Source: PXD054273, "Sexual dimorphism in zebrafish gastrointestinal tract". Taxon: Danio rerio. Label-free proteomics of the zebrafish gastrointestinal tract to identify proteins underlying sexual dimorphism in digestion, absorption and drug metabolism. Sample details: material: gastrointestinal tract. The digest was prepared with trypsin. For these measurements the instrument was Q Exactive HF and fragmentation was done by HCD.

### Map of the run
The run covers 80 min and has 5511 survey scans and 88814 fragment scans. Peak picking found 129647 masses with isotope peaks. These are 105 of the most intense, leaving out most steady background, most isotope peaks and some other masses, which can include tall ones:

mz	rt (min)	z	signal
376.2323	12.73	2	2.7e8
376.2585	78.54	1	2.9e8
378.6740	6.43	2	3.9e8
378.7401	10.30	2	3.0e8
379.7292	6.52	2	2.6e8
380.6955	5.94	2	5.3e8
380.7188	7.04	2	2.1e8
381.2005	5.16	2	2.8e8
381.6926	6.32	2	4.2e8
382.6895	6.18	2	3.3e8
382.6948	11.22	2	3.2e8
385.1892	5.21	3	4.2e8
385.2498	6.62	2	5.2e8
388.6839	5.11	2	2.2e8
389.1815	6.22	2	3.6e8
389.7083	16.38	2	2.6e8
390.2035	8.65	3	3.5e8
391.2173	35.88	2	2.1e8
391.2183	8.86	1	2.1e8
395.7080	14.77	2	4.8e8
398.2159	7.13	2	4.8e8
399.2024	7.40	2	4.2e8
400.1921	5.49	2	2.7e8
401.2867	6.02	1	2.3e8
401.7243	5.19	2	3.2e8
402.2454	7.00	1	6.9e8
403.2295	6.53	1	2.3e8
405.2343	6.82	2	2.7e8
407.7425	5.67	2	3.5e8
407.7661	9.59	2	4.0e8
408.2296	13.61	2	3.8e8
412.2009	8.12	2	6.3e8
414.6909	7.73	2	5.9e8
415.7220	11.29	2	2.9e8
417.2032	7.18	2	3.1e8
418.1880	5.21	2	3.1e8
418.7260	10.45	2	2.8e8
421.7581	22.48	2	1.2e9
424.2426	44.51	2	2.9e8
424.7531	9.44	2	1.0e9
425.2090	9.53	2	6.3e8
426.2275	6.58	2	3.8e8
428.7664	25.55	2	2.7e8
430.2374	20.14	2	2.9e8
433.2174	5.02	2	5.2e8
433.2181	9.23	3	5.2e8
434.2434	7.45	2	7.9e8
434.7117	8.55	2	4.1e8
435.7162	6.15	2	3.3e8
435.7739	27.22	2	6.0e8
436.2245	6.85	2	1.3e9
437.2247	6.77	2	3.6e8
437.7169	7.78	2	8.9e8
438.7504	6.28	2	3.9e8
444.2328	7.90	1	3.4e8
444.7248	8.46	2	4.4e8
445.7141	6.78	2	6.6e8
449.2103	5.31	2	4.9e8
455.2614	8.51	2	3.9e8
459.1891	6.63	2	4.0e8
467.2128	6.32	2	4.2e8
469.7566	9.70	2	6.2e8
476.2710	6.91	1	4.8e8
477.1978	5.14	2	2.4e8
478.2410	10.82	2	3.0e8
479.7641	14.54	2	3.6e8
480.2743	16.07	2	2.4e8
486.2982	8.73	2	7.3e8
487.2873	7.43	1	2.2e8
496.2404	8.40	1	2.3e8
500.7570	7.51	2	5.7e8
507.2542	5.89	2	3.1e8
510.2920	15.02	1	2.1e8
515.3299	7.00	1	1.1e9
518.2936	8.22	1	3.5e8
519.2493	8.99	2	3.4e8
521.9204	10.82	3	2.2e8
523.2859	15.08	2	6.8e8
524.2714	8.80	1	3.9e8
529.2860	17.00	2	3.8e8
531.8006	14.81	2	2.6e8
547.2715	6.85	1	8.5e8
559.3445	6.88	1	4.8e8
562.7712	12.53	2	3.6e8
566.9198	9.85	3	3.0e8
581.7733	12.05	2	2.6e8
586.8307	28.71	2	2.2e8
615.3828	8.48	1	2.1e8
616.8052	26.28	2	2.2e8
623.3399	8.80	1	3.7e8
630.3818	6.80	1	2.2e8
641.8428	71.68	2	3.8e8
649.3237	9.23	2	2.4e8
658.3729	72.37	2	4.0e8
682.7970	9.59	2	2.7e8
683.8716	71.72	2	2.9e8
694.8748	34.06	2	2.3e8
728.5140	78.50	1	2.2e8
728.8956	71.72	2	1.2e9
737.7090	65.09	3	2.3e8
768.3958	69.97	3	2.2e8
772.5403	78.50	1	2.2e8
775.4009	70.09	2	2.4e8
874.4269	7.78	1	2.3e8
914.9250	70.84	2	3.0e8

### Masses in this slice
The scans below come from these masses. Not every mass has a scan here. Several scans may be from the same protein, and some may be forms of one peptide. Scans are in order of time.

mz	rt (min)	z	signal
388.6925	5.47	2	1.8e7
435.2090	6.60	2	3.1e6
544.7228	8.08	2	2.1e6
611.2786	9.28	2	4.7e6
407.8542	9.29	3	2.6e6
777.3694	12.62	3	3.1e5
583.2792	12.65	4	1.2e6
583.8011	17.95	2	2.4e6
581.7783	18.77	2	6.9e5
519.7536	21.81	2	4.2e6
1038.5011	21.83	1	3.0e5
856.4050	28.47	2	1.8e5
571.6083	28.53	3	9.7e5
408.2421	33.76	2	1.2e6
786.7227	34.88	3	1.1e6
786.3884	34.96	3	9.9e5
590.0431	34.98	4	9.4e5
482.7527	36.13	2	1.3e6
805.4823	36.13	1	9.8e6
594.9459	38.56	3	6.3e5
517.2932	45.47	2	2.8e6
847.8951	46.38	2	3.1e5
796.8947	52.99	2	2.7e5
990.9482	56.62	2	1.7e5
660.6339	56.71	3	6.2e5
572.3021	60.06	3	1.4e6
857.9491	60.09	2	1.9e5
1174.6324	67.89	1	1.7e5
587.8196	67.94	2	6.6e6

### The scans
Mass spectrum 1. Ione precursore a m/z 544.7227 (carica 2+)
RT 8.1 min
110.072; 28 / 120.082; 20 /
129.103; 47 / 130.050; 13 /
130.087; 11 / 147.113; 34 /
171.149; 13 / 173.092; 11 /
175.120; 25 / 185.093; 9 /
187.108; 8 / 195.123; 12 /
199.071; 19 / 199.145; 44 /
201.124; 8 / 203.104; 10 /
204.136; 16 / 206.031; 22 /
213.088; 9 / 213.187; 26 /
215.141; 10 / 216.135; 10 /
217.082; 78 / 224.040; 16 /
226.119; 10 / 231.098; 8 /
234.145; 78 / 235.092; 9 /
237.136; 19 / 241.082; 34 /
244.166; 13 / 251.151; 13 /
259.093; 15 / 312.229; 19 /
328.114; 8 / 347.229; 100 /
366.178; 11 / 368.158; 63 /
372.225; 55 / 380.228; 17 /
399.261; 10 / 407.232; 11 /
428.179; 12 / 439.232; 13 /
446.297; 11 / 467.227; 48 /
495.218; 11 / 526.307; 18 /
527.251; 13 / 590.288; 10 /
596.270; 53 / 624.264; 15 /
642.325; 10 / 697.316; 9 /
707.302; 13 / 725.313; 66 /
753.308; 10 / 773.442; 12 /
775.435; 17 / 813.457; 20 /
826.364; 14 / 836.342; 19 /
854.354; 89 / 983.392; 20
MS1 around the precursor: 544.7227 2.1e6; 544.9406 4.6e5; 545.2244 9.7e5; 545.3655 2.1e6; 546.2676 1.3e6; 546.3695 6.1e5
Candidate sequences: {"TEHVEEEES": "99%"}
Source protein: Extracellular superoxide dismutase [Cu-Zn] (sod3a, A5PLA4)
Peak identities: 110.072 = imm(H) | 203.104 = a2 | 213.088 = b2-18 | 217.082 = y2-18 | 231.098 = b2 | 235.092 = y2 | 366.178 = internal EHV | 368.158 = b3 | 439.232 = a4 | 467.227 = b4 | 495.218 = internal EHVE | 596.270 = b5 | 697.316 = a6 | 707.302 = b6-18 | 725.313 = b6 | 826.364 = a7 | 836.342 = b7-18 | 854.354 = b7 | 983.392 = b8

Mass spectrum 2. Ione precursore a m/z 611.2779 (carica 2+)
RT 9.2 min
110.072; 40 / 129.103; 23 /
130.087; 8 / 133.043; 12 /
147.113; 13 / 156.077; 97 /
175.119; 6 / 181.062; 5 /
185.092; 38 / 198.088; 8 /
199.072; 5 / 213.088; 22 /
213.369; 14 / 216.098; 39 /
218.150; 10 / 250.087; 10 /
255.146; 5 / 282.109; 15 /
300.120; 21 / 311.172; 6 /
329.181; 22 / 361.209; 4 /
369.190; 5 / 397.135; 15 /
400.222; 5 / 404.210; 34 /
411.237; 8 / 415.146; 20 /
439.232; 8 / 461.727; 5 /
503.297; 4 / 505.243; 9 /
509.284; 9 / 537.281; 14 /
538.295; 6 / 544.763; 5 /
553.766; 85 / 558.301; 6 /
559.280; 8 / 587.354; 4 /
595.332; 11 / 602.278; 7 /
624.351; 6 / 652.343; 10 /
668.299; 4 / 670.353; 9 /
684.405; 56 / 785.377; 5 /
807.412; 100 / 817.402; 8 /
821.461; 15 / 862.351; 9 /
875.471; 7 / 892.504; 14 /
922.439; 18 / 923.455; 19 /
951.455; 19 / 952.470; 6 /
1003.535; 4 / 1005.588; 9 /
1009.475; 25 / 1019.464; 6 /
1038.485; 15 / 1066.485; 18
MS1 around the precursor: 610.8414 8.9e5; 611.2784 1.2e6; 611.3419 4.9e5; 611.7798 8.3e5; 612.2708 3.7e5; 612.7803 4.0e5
Candidate sequences: {"DPSDPDRPSVH": "99%"}
Source protein: Kynureninase (kynu, A0A0R4IQY2)
Peak identities: 110.072 = imm(H) | 156.077 = y1 | 185.092 = a2 | 213.088 = b2 | 255.146 = y2 | 282.109 = b3-18 | 300.120 = b3 | 369.190 = internal PDR | 397.135 = b4-18 | 404.210 = y7^2 | 415.146 = b4 | 439.232 = y4 | 461.727 = y8^2 | 505.243 = y9^2 | 544.763 = y10-18^2 | 553.766 = y10^2 | 595.332 = y5 | 602.278 = p-18^2 | 652.343 = internal PDRPSV | 668.299 = internal PSDPDR | 807.412 = y7 | 922.439 = y8 | 1009.475 = y9 | 1038.485 = a10 | 1066.485 = b10

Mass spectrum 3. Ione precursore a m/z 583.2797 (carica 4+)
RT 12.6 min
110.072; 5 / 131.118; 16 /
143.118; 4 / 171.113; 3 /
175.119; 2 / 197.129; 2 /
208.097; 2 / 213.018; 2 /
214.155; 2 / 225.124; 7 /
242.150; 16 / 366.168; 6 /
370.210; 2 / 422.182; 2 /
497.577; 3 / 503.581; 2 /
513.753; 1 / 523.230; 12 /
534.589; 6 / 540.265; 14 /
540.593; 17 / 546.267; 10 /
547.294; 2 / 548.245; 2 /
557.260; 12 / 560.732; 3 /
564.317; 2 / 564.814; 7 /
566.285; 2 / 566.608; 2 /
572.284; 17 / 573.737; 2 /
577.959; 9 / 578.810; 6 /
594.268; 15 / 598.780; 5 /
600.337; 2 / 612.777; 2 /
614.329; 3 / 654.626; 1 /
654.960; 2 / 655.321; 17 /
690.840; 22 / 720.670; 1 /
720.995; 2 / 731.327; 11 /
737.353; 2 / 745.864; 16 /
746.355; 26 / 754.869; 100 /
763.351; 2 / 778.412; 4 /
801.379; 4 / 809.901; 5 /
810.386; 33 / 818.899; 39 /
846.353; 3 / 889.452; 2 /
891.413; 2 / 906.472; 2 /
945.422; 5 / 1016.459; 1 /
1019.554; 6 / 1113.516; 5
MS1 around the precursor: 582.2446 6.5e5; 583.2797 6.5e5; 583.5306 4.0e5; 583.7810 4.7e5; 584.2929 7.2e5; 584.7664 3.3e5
Candidate sequences: {"AVVVHEKEDDLGM[+15.9949]GADEESKR": "90%"}
Source protein: Extracellular superoxide dismutase [Cu-Zn] (sod3a, A5PLA4)
Peak identities: 110.072 = imm(H) | 143.118 = a2 | 171.113 = b2 | 175.119 = y1 | 523.230 = y14^3 | 548.245 = y10^2 | 654.626 = y17^3 | 654.960 = y17^3 isotope | 720.670 = y19^3 | 763.351 = y6 | 891.413 = y8

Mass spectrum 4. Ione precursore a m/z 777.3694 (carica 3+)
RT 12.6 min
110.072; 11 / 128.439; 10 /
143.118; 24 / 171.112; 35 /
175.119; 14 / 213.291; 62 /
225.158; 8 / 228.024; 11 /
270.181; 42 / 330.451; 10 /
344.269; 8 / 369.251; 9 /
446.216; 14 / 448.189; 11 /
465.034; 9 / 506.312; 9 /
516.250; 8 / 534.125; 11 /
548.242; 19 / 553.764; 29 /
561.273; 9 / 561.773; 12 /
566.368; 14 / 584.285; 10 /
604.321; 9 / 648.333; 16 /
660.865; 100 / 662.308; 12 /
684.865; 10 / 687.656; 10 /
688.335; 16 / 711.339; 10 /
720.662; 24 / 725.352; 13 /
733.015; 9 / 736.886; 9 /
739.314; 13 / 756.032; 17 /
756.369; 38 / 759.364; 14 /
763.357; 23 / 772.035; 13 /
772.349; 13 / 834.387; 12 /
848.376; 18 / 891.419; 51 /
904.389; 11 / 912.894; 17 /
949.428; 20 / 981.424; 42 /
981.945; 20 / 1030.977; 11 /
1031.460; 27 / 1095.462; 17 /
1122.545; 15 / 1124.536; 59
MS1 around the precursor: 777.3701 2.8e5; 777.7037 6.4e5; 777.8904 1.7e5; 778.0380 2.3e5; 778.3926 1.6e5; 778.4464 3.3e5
Same neutral mass as scan 3, at another charge and at about the same time. Shared peaks include scan 3's b2, y1, y6, y8 and y10^2.
Candidate sequences: {"AVVVHEKEDDLGM[+15.9949]GADEESKR": "99%"}
Source protein: Extracellular superoxide dismutase [Cu-Zn] (sod3a, A5PLA4)
Peak identities: 110.072 = imm(H) | 143.118 = a2 | 171.112 = b2 | 175.119 = y1 | 270.181 = b3 | 369.251 = b4 | 446.216 = y8^2 | 506.312 = b5 | 548.242 = y10^2 | 561.773 = b10^2 | 648.333 = y5 | 662.308 = y12^2 | 711.339 = b13-18^2 | 756.032 = p-64^3 | 756.369 = p-64^3 isotope | 763.357 = y6 | 834.387 = y7 | 848.376 = y15^2 | 891.419 = y8 | 904.389 = y16-17^2 | 912.894 = y16^2 | 949.428 = y17-64^2 | 981.424 = y17^2 | 1030.977 = y18^2 | 1095.462 = y10 | 1122.545 = b10

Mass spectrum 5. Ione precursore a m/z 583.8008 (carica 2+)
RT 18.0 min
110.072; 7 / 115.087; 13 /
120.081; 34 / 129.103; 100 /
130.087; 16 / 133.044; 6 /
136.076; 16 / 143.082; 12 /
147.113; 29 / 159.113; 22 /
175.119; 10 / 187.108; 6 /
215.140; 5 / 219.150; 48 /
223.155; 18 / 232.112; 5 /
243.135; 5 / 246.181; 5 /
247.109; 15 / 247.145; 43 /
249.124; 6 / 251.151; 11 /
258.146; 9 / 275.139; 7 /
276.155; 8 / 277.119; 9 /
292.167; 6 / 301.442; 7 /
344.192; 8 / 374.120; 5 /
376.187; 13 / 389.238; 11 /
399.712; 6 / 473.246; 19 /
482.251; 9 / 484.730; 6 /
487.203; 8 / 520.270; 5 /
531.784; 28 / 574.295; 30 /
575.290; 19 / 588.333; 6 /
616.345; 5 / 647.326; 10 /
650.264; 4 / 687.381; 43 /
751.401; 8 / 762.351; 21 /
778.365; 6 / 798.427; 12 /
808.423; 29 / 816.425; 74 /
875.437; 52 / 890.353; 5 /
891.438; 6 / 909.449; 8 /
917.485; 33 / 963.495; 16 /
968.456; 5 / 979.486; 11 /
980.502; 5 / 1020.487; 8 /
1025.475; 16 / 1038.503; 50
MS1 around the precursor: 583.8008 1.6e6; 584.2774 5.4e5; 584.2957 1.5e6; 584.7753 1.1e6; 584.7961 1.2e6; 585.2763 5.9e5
Candidate sequences: {"KYIDEELEK": "99%"}
Source protein: Kynureninase (kynu, A0A0R4IQY2)
Peak identities: 129.103 = y1-18 | 130.087 = y1-17 | 136.076 = imm(Y) | 147.113 = y1 | 258.146 = y2-18 | 275.139 = b2-17 | 276.155 = y2 | 292.167 = b2 | 374.120 = internal DEE | 389.238 = y3 | 487.203 = internal IDEE | 520.270 = b4 | 575.290 = p-17^2 | 647.326 = y5 | 762.351 = y6 | 778.365 = b6 | 875.437 = y7 | 891.438 = b7 | 1020.487 = b8 | 1038.503 = y8

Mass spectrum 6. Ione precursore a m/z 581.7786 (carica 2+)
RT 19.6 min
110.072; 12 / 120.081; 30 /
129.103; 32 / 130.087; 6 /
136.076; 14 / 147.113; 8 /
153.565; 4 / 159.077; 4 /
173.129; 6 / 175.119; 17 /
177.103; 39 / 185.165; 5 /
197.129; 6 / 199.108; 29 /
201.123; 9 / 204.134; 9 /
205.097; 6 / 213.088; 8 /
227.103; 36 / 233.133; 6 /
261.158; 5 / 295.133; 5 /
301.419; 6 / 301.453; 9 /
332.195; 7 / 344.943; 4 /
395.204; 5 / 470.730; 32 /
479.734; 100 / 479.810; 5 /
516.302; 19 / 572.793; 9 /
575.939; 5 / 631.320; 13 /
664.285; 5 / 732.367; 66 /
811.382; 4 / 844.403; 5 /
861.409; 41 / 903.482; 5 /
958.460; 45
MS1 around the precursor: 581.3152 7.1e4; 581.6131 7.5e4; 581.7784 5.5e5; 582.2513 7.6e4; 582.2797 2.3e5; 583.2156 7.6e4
Candidate sequences: {"GFPETDNQVR": "90%"}
Source protein: Extracellular superoxide dismutase [Cu-Zn] (sod3a, A5PLA4)
Peak identities: 120.081 = imm(F) | 175.119 = y1 | 177.103 = a2 | 199.108 = internal PE-28 | 205.097 = b2 | 227.103 = internal PE | 470.730 = y8-18^2 | 479.734 = y8^2 | 631.320 = y5 | 732.367 = y6 | 861.409 = y7 | 958.460 = y8

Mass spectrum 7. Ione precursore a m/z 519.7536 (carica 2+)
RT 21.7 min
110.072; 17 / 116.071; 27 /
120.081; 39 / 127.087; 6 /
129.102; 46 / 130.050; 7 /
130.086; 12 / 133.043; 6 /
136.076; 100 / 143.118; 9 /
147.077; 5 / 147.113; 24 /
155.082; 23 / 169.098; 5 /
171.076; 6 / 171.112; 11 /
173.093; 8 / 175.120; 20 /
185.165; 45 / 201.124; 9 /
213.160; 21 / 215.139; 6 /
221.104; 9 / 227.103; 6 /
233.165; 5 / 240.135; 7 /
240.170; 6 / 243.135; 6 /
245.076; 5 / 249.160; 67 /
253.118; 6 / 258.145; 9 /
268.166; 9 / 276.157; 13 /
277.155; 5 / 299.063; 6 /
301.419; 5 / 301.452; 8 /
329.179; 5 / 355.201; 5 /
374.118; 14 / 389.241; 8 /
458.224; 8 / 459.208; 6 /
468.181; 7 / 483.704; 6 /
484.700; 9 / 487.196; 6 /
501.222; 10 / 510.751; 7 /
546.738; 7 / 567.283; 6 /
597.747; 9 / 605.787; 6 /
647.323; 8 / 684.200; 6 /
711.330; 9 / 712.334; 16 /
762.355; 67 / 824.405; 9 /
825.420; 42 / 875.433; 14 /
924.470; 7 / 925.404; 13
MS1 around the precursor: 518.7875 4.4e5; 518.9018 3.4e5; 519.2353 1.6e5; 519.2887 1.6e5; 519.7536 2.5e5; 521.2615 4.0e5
Against scan 5, this peptide measures about 128.09 Da lighter. Recurring here: scan 5's y1, y2, y3, y5, y6 and y7.
Candidate sequences: {"YIDEELEK": "95%"}
Source protein: Kynureninase (kynu, A0A0R4IQY2)
Peak identities: 129.102 = y1-18 | 130.086 = y1-17 | 136.076 = imm(Y) | 147.113 = y1 | 249.160 = a2 | 258.145 = y2-18 | 276.157 = y2 | 277.155 = b2 | 374.118 = internal DEE | 389.241 = y3 | 501.222 = internal EELE | 510.751 = p-18^2 | 647.323 = y5 | 762.355 = y6 | 875.433 = y7

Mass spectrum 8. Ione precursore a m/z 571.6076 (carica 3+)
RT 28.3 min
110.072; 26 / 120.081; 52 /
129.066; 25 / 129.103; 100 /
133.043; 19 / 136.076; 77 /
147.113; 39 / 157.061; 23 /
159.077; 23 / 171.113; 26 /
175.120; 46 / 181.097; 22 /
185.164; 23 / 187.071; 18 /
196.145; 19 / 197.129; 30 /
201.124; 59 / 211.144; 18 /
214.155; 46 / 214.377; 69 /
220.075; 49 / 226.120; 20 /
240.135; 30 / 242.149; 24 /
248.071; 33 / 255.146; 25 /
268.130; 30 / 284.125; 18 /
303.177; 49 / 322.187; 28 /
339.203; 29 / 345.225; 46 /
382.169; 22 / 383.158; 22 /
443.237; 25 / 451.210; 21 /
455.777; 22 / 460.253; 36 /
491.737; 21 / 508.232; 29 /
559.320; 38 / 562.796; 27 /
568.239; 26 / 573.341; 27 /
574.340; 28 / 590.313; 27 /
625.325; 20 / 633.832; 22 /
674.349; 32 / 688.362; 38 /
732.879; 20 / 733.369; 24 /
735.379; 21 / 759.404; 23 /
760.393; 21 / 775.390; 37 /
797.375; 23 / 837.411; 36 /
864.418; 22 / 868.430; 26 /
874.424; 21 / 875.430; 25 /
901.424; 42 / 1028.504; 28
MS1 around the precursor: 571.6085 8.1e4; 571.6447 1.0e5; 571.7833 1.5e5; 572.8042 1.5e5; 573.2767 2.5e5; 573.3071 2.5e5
Candidate sequences: {"C[+57.0215]SPTSPTLAEHLDQR as its M+1 isotope": "85%"}
Source protein: Kynureninase (kynu, A0A0R4IQY2)
Peak identities: 110.072 = imm(H) | 133.043 = a1 | 175.120 = y1 | 220.075 = a2 | 248.071 = b2 | 303.177 = y2 | 590.313 = y10^2 | 633.832 = y11^2 | 732.879 = y13^2 | 868.430 = y7

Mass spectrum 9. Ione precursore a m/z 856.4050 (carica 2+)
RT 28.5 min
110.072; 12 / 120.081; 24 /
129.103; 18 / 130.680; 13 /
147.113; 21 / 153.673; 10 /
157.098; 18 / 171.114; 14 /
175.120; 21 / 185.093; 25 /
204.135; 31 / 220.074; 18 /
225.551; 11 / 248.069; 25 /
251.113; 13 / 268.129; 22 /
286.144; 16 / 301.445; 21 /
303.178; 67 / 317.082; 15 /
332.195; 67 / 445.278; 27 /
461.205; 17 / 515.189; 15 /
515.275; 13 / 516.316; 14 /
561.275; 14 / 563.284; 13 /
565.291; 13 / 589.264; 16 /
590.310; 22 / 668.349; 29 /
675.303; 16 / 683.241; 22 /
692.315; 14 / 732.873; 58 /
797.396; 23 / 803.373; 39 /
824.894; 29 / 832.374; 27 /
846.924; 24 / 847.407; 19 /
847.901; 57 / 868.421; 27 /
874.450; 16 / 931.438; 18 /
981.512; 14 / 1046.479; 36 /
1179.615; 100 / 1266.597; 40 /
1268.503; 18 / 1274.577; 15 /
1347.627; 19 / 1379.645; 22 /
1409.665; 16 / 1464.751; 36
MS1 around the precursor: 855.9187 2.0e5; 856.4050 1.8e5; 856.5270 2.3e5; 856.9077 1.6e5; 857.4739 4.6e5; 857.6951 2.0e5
Candidate sequences: {"C[+57.0215]SPTSPTLAEHLDQR": "99%"}
Source protein: Kynureninase (kynu, A0A0R4IQY2)
Peak identities: 110.072 = imm(H) | 175.120 = y1 | 220.074 = a2 | 248.069 = b2 | 303.178 = y2 | 515.189 = b5-18 | 590.310 = y10^2 | 668.349 = y5 | 732.873 = y13^2 | 797.396 = y6 | 847.407 = p-18^2 | 847.901 = p-17^2 | 868.421 = y7 | 981.512 = y8 | 1179.615 = y10 | 1464.751 = y13

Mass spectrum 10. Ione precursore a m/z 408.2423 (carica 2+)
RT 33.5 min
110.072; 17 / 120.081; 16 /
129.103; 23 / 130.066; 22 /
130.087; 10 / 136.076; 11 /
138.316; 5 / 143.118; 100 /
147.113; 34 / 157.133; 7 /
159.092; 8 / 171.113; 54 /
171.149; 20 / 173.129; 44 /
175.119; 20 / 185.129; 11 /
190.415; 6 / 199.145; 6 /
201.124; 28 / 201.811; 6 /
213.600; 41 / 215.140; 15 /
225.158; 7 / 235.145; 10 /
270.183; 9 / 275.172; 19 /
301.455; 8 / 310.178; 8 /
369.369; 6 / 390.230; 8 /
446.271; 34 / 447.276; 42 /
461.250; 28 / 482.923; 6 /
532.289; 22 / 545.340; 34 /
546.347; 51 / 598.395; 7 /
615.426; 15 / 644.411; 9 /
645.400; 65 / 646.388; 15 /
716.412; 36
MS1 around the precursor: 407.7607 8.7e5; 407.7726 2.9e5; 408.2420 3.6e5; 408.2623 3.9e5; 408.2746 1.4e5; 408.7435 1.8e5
Candidate sequences: {"VALAWGAK": "99%"}
Source protein: N-acylneuraminate cytidylyltransferase A (cmasa, Q0E671)
Peak identities: 129.103 = y1-18 | 130.087 = y1-17 | 143.118 = a2 | 147.113 = y1 | 159.092 = imm(W) | 171.113 = b2 | 201.124 = y2-17 | 275.172 = y3 | 461.250 = y4 | 532.289 = y5 | 716.412 = y7

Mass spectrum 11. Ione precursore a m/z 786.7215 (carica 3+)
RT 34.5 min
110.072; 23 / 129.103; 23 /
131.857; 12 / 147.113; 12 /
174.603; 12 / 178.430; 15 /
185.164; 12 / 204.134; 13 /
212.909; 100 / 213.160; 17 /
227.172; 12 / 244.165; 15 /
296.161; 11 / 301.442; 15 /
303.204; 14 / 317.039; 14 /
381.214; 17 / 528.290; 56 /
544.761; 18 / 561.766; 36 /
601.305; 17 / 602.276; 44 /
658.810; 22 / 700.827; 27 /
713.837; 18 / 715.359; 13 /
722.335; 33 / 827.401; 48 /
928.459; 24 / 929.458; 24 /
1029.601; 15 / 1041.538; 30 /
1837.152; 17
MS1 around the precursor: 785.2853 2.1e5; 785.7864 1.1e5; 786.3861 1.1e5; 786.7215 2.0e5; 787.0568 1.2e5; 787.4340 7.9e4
Candidate sequences: {"DPSDPDRPSVHIITPSDPQQR as its M+1 isotope": "90%"}
Source protein: Kynureninase (kynu, A0A0R4IQY2)
Peak identities: 110.072 = imm(H) | 528.290 = y4 | 602.276 = b11^2 | 658.810 = b12^2 | 715.359 = b13^2 | 827.401 = y7 | 928.459 = y8 | 929.458 = y8 isotope | 1041.538 = y9

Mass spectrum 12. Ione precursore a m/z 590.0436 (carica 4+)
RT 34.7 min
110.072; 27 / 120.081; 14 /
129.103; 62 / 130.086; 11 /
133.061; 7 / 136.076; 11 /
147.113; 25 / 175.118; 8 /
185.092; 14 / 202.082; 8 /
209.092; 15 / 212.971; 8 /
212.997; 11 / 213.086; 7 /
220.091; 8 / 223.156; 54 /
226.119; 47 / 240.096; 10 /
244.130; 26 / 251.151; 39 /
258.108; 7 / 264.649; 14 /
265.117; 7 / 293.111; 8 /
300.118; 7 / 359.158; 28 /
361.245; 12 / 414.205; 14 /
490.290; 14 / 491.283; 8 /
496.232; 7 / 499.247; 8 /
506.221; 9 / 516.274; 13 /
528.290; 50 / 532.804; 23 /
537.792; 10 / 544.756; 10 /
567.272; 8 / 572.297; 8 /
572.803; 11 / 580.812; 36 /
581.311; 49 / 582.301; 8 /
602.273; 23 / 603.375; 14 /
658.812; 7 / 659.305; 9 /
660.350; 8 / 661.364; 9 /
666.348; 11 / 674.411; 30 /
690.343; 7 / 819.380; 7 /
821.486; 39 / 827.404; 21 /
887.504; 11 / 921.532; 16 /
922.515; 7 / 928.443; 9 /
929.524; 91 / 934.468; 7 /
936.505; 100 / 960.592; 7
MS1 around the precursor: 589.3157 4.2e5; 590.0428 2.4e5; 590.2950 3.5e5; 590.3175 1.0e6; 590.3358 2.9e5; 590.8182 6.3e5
Candidate sequences: {"DPSDPDRPSVHIITPSDPQQR": "90%"}
Source protein: Kynureninase (kynu, A0A0R4IQY2)
Peak identities: 110.072 = imm(H) | 175.118 = y1 | 185.092 = a2 | 213.086 = b2 | 264.649 = y4^2 | 300.118 = b3 | 414.205 = y7^2 | 528.290 = y4 | 602.273 = b11^2 | 658.812 = b12^2 | 827.404 = y7 | 928.443 = y8
Probable co-eluting peptide: DKDFAIETIK, 2+, precursor 590.32. Ions: 147.113 = y1 | 244.130 = b2 | 359.158 = b3 | 361.245 = y3 | 490.290 = y4 | 506.221 = b4 | 603.375 = y5 | 674.411 = y6 | 690.343 = b6 | 936.505 = y8

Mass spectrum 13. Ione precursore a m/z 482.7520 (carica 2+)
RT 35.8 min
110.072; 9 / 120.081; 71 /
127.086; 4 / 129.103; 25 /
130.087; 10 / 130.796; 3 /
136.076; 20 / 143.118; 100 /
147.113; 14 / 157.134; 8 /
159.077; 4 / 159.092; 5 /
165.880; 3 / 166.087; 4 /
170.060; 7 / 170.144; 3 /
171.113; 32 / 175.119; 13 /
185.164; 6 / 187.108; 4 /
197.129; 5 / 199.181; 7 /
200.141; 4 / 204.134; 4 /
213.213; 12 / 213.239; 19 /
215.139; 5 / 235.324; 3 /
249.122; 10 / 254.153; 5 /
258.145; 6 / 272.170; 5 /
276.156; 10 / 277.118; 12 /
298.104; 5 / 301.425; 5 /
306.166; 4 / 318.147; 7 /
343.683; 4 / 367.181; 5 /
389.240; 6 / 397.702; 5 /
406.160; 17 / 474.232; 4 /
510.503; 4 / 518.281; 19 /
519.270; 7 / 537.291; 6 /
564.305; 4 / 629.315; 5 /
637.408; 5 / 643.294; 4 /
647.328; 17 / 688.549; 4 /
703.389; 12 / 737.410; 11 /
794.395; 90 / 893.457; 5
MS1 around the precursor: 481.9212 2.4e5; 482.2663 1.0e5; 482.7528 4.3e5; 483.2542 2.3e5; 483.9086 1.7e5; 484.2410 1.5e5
Candidate sequences: {"AVFEELEK": "99%"}
Source protein: Kynureninase (kynu, A0A0R4IQY2)
Peak identities: 120.081 = imm(F) | 129.103 = y1-18 | 130.087 = y1-17 | 143.118 = a2 | 147.113 = y1 | 171.113 = b2 | 249.122 = internal FE-28 | 258.145 = y2-18 | 276.156 = y2 | 277.118 = internal FE | 389.240 = y3 | 397.702 = y6^2 | 406.160 = internal FEE | 474.232 = p-17^2 | 518.281 = y4 | 629.315 = y5-18 | 647.328 = y5 | 794.395 = y6 | 893.457 = y7

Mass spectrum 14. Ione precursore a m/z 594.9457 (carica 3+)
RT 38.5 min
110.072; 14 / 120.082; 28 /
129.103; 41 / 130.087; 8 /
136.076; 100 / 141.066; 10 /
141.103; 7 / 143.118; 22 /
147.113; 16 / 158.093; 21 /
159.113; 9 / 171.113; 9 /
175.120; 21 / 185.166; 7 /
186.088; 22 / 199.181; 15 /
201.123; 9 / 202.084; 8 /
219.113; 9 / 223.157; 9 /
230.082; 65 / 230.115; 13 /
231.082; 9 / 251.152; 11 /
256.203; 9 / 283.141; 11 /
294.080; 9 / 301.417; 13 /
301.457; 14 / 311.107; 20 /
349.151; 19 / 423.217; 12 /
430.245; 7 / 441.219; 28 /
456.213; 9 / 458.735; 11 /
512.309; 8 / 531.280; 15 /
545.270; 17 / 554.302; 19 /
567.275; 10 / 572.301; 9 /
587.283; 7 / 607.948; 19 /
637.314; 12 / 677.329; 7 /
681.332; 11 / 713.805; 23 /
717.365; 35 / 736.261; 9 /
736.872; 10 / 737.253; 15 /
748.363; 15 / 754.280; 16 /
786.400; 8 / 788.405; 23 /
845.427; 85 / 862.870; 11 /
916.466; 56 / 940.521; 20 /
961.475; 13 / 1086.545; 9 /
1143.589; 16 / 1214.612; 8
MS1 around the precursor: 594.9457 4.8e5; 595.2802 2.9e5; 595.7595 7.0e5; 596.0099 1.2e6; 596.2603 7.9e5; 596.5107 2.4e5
Candidate sequences: {"YM[+15.9949]NSGAGGLAGAYIHER": "99%"}
Source protein: Kynureninase (kynu, A0A0R4IQY2)
Peak identities: 110.072 = imm(H) | 136.076 = imm(Y) | 143.118 = internal GL-28 | 158.093 = y1-17 | 171.113 = internal GL | 175.120 = y1 | 186.088 = internal GAG | 202.084 = internal NS | 223.157 = internal IH-28 | 251.152 = internal IH | 311.107 = b2 | 423.217 = y7^2 | 441.219 = y3 | 458.735 = y8^2 | 554.302 = y4 | 572.301 = y11^2 | 717.365 = y5 | 736.261 = b8-18 | 736.872 = y15^2 | 737.253 = b8-17 | 754.280 = b8 | 788.405 = y6 | 845.427 = y7 | 916.466 = y8 | 1143.589 = y11 | 1214.612 = y12

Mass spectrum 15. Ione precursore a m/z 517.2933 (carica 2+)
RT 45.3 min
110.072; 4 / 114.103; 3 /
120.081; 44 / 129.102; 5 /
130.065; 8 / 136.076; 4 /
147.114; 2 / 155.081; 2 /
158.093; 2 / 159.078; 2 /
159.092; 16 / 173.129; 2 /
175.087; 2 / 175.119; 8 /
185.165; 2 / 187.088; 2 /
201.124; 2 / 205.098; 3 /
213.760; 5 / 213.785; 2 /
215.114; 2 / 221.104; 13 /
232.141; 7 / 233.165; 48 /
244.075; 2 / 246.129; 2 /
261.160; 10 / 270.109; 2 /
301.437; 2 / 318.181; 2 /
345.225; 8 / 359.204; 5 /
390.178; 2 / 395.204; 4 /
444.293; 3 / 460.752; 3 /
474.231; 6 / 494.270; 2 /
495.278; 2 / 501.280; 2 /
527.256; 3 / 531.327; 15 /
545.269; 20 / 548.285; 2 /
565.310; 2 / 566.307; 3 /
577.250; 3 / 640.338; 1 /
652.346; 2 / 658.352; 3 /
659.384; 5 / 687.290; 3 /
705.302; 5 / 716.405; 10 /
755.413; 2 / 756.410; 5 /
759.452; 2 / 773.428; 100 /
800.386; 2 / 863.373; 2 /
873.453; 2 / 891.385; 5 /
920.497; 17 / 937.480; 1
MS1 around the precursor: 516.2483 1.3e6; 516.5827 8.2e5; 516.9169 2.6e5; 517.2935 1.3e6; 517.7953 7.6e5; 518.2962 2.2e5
Candidate sequences: {"LFGGQSVLGR": "99%"}
Source protein: Extracellular superoxide dismutase [Cu-Zn] (sod3a, A5PLA4)
Peak identities: 120.081 = imm(F) | 158.093 = y1-17 | 175.119 = y1 | 205.098 = internal FG | 215.114 = y2-17 | 232.141 = y2 | 233.165 = a2 | 261.160 = b2 | 318.181 = b3 | 345.225 = y3 | 390.178 = internal FGGQ | 444.293 = y4 | 460.752 = y9^2 | 531.327 = y5 | 659.384 = y6 | 716.405 = y7 | 755.413 = y8-18 | 773.428 = y8 | 920.497 = y9

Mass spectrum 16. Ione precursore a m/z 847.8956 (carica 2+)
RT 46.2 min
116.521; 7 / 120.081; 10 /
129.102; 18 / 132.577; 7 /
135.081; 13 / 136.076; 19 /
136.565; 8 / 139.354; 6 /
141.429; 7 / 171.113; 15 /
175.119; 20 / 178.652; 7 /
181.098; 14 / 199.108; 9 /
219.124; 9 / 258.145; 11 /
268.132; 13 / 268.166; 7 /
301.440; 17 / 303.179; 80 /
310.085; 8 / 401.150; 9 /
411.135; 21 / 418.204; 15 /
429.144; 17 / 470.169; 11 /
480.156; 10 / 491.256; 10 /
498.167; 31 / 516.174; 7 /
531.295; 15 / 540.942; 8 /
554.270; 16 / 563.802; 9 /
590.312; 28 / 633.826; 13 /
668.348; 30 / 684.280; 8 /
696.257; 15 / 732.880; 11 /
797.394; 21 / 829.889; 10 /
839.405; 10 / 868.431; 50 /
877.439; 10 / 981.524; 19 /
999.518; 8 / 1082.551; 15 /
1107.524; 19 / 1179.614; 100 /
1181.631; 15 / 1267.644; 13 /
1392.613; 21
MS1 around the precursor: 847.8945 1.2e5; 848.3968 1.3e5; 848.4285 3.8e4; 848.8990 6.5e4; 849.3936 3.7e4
Against scan 9, this peptide measures about 17.02 Da lighter. Recurring here: scan 9's y2, y5, y6, y7, y8, y10, y10^2 and y13^2.
Candidate sequences: {"C[+39.9949]SPTSPTLAEHLDQR": "75%"}
Source protein: Kynureninase (kynu, A0A0R4IQY2), if the peptide is right
Peak identities: 171.113 = internal PT-28 | 175.119 = y1 | 181.098 = internal PT-18 | 199.108 = internal PT | 303.179 = y2 | 310.085 = b3-18 | 401.150 = a4 | 411.135 = b4-18 | 418.204 = y3 | 429.144 = b4 | 491.256 = y8^2 | 498.167 = b5-18 | 516.174 = b5 | 531.295 = y4 | 590.312 = y10^2 | 633.826 = y11^2 | 668.348 = y5 | 732.880 = y13^2 | 797.394 = y6 | 868.431 = y7 | 981.524 = y8 | 1082.551 = y9 | 1179.614 = y10 | 1392.613 = b13

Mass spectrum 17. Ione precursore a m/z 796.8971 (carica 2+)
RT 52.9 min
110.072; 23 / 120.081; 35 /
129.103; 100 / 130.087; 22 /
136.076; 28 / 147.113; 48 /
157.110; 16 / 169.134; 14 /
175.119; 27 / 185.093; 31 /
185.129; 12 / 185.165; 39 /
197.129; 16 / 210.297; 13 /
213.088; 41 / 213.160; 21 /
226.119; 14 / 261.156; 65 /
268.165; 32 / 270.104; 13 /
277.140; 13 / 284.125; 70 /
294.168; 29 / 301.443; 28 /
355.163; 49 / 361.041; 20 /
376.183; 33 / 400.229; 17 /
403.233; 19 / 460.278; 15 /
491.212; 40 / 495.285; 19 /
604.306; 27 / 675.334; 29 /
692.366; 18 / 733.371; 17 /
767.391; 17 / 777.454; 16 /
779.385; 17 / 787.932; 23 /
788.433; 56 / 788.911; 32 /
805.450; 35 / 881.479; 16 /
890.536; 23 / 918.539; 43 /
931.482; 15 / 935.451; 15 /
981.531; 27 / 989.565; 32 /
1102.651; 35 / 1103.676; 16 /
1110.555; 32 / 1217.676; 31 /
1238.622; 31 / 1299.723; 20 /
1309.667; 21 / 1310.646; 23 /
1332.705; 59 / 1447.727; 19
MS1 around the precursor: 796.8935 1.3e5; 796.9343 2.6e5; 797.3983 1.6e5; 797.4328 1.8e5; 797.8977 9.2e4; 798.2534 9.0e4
Candidate sequences: {"DPAAQETLYQEVTK": "90%"}
Source protein: Uncharacterized protein isoform X1 (zgc:136333, A0AC58GF28)
Peak identities: 129.103 = y1-18 | 130.087 = y1-17 | 136.076 = imm(Y) | 147.113 = y1 | 185.093 = a2 | 213.088 = b2 | 284.125 = b3 | 355.163 = b4 | 767.391 = y6 | 981.531 = y8 | 1110.555 = y9 | 1238.622 = y10 | 1309.667 = y11
Probable co-eluting peptide: RHPMGLIIALDDNK, 2+, precursor 796.93. Ions: 261.156 = y2 | 294.168 = b2 | 376.183 = y3 | 491.212 = y4 | 675.334 = y6 | 692.366 = b6 | 805.450 = b7 | 918.539 = b8 | 1102.651 = b10 | 1332.705 = b12

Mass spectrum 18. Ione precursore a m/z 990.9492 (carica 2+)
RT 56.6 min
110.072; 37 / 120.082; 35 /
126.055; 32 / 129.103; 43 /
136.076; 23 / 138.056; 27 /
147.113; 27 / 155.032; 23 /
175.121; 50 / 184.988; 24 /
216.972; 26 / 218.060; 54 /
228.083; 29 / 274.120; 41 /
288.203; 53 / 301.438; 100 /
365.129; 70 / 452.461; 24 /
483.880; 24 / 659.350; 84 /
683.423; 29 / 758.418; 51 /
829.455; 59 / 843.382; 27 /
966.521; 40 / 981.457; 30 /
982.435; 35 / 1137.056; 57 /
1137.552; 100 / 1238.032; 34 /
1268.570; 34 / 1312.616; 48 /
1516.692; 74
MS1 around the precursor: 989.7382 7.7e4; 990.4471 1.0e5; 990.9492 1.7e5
Candidate sequences: {"GC[+57.0215]FVGFDC[+57.0215]AHAVGNAELR as its M+1 isotope": "99%"}
Source protein: Kynureninase (kynu, A0A0R4IQY2)
Peak identities: 110.072 = imm(H) | 120.082 = imm(F) | 175.121 = y1 | 218.060 = b2 | 288.203 = y2 | 365.129 = b3 | 659.350 = y6 | 758.418 = y7 | 829.455 = y8 | 966.521 = y9 | 981.457 = p-18^2 | 1312.616 = y12 | 1516.692 = y14

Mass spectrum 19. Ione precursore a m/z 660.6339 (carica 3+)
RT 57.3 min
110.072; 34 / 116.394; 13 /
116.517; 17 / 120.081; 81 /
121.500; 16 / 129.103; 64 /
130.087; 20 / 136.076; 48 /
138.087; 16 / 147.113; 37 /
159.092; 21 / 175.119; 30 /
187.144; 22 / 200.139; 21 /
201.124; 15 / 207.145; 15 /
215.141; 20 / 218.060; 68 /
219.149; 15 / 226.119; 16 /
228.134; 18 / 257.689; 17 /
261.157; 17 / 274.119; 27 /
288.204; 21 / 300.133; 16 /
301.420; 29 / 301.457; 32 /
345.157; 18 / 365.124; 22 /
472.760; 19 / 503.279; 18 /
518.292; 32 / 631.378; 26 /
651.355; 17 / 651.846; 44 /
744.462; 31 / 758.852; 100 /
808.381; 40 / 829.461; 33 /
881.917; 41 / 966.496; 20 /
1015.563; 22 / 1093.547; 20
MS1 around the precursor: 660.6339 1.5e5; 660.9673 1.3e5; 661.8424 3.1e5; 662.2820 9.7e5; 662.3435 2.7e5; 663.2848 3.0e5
Candidate sequences: {"GC[+57.0215]FVGFDC[+57.0215]AHAVGNAELR": "90%"}
Source protein: Kynureninase (kynu, A0A0R4IQY2)
Peak identities: 110.072 = imm(H) | 120.081 = imm(F) | 175.119 = y1 | 218.060 = b2 | 228.134 = internal AVG | 288.204 = y2 | 365.124 = b3 | 758.852 = y14^2 | 808.381 = y15^2 | 829.461 = y8 | 881.917 = y16^2 | 966.496 = y9

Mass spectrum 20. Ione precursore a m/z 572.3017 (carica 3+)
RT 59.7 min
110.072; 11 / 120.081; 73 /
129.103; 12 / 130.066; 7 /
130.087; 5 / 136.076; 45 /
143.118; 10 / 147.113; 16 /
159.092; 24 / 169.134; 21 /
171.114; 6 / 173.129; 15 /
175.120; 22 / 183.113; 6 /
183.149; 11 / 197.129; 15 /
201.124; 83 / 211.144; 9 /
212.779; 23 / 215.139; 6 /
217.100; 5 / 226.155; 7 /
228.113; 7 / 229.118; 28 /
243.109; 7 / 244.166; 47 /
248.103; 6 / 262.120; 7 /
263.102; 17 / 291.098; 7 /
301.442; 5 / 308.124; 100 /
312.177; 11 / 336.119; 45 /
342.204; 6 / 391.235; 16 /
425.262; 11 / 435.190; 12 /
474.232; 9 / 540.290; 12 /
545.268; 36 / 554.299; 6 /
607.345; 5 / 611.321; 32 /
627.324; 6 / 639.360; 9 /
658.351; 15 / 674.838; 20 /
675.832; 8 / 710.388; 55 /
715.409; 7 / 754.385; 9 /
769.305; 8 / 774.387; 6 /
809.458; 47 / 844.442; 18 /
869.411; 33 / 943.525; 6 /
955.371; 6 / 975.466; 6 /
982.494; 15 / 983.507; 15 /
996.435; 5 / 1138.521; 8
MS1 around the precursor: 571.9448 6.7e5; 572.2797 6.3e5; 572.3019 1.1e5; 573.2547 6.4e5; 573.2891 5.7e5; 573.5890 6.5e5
Candidate sequences: {"VAPVPLYNSFTDVHR": "99%"}
Source protein: Kynureninase (kynu, A0A0R4IQY2)
Peak identities: 110.072 = imm(H) | 120.081 = imm(F) | 136.076 = imm(Y) | 143.118 = a2 | 171.114 = b2 | 175.120 = y1 | 312.177 = y2 | 627.324 = y5 | 674.838 = y11^2 | 774.387 = y6 | 975.466 = y8 | 1138.521 = y9

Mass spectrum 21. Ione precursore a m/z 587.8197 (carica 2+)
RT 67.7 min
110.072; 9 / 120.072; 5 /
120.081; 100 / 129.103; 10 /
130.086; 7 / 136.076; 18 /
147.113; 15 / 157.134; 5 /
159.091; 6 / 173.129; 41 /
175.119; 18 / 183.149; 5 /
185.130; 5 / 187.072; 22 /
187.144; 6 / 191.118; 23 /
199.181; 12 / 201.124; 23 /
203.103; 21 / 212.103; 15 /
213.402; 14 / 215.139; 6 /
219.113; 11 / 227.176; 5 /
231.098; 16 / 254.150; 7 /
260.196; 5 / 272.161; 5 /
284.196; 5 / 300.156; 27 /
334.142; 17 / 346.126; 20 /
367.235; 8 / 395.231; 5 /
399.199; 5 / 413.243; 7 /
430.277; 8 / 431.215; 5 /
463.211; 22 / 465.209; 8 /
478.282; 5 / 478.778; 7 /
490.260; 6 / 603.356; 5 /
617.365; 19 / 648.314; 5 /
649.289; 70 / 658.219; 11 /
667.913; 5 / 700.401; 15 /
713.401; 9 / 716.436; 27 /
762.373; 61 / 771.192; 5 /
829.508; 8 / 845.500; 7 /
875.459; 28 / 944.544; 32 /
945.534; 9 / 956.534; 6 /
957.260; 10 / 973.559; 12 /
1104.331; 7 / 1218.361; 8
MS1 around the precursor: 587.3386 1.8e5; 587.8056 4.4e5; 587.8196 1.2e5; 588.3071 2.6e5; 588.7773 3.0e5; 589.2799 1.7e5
Candidate sequences: {"TEDIVSLIER": "99%"}
Source protein: Kynureninase (kynu, A0A0R4IQY2)
Peak identities: 175.119 = y1 | 203.103 = a2 | 231.098 = b2 | 346.126 = b3 | 617.365 = y5 | 716.436 = y6 | 944.544 = y8

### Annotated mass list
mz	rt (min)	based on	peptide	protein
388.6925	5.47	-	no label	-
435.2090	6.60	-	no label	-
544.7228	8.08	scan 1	TEHVEEEES	sod3a
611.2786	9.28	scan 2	DPSDPDRPSVH	kynu
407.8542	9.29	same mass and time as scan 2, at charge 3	DPSDPDRPSVH	kynu
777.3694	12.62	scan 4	AVVVHEKEDDLGM[+15.9949]GADEESKR	sod3a
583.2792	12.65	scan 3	AVVVHEKEDDLGM[+15.9949]GADEESKR	sod3a
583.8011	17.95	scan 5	KYIDEELEK	kynu
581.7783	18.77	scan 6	GFPETDNQVR	sod3a
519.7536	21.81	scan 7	YIDEELEK	kynu
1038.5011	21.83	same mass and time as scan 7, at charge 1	YIDEELEK	kynu
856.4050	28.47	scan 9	C[+57.0215]SPTSPTLAEHLDQR	kynu
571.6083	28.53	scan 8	C[+57.0215]SPTSPTLAEHLDQR as its M+1 isotope	kynu
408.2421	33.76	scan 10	VALAWGAK	cmasa
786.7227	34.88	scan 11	DPSDPDRPSVHIITPSDPQQR as its M+1 isotope	kynu
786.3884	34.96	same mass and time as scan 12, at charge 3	DPSDPDRPSVHIITPSDPQQR	kynu
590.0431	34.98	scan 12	DPSDPDRPSVHIITPSDPQQR	kynu
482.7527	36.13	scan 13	AVFEELEK	kynu
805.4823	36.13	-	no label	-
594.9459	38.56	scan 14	YM[+15.9949]NSGAGGLAGAYIHER	kynu
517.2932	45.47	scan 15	LFGGQSVLGR	sod3a
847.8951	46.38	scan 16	C[+39.9949]SPTSPTLAEHLDQR (uncertain)	kynu, if the peptide is right
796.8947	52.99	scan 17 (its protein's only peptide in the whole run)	DPAAQETLYQEVTK	Uncharacterized protein isoform X1 (A0AC58GF28) (rests on one peptide)
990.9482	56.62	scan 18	GC[+57.0215]FVGFDC[+57.0215]AHAVGNAELR as its M+1 isotope	kynu
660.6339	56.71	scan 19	GC[+57.0215]FVGFDC[+57.0215]AHAVGNAELR	kynu
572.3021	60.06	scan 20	VAPVPLYNSFTDVHR	kynu
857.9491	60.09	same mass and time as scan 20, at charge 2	VAPVPLYNSFTDVHR	kynu
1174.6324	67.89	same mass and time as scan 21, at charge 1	TEDIVSLIER	kynu
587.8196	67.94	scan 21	TEDIVSLIER	kynu

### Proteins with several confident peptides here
- Scans 1, 3, 4, 6 and 15: 4 peptides of Extracellular superoxide dismutase [Cu-Zn] (sod3a, A5PLA4). These scans cover residues 84-93, 149-179 and 203-211 of its 213 residues.
- Scans 2, 5, 7, 8, 9, 11, 12, 13, 14, 18, 19, 20 and 21: 10 peptides of Kynureninase (kynu, A0A0R4IQY2). These scans cover residues 14-28, 77-85, 193-202, 236-253, 269-285, 371-391, 405-412 and 427-441 of its 455 residues. Scan 16 may belong here too.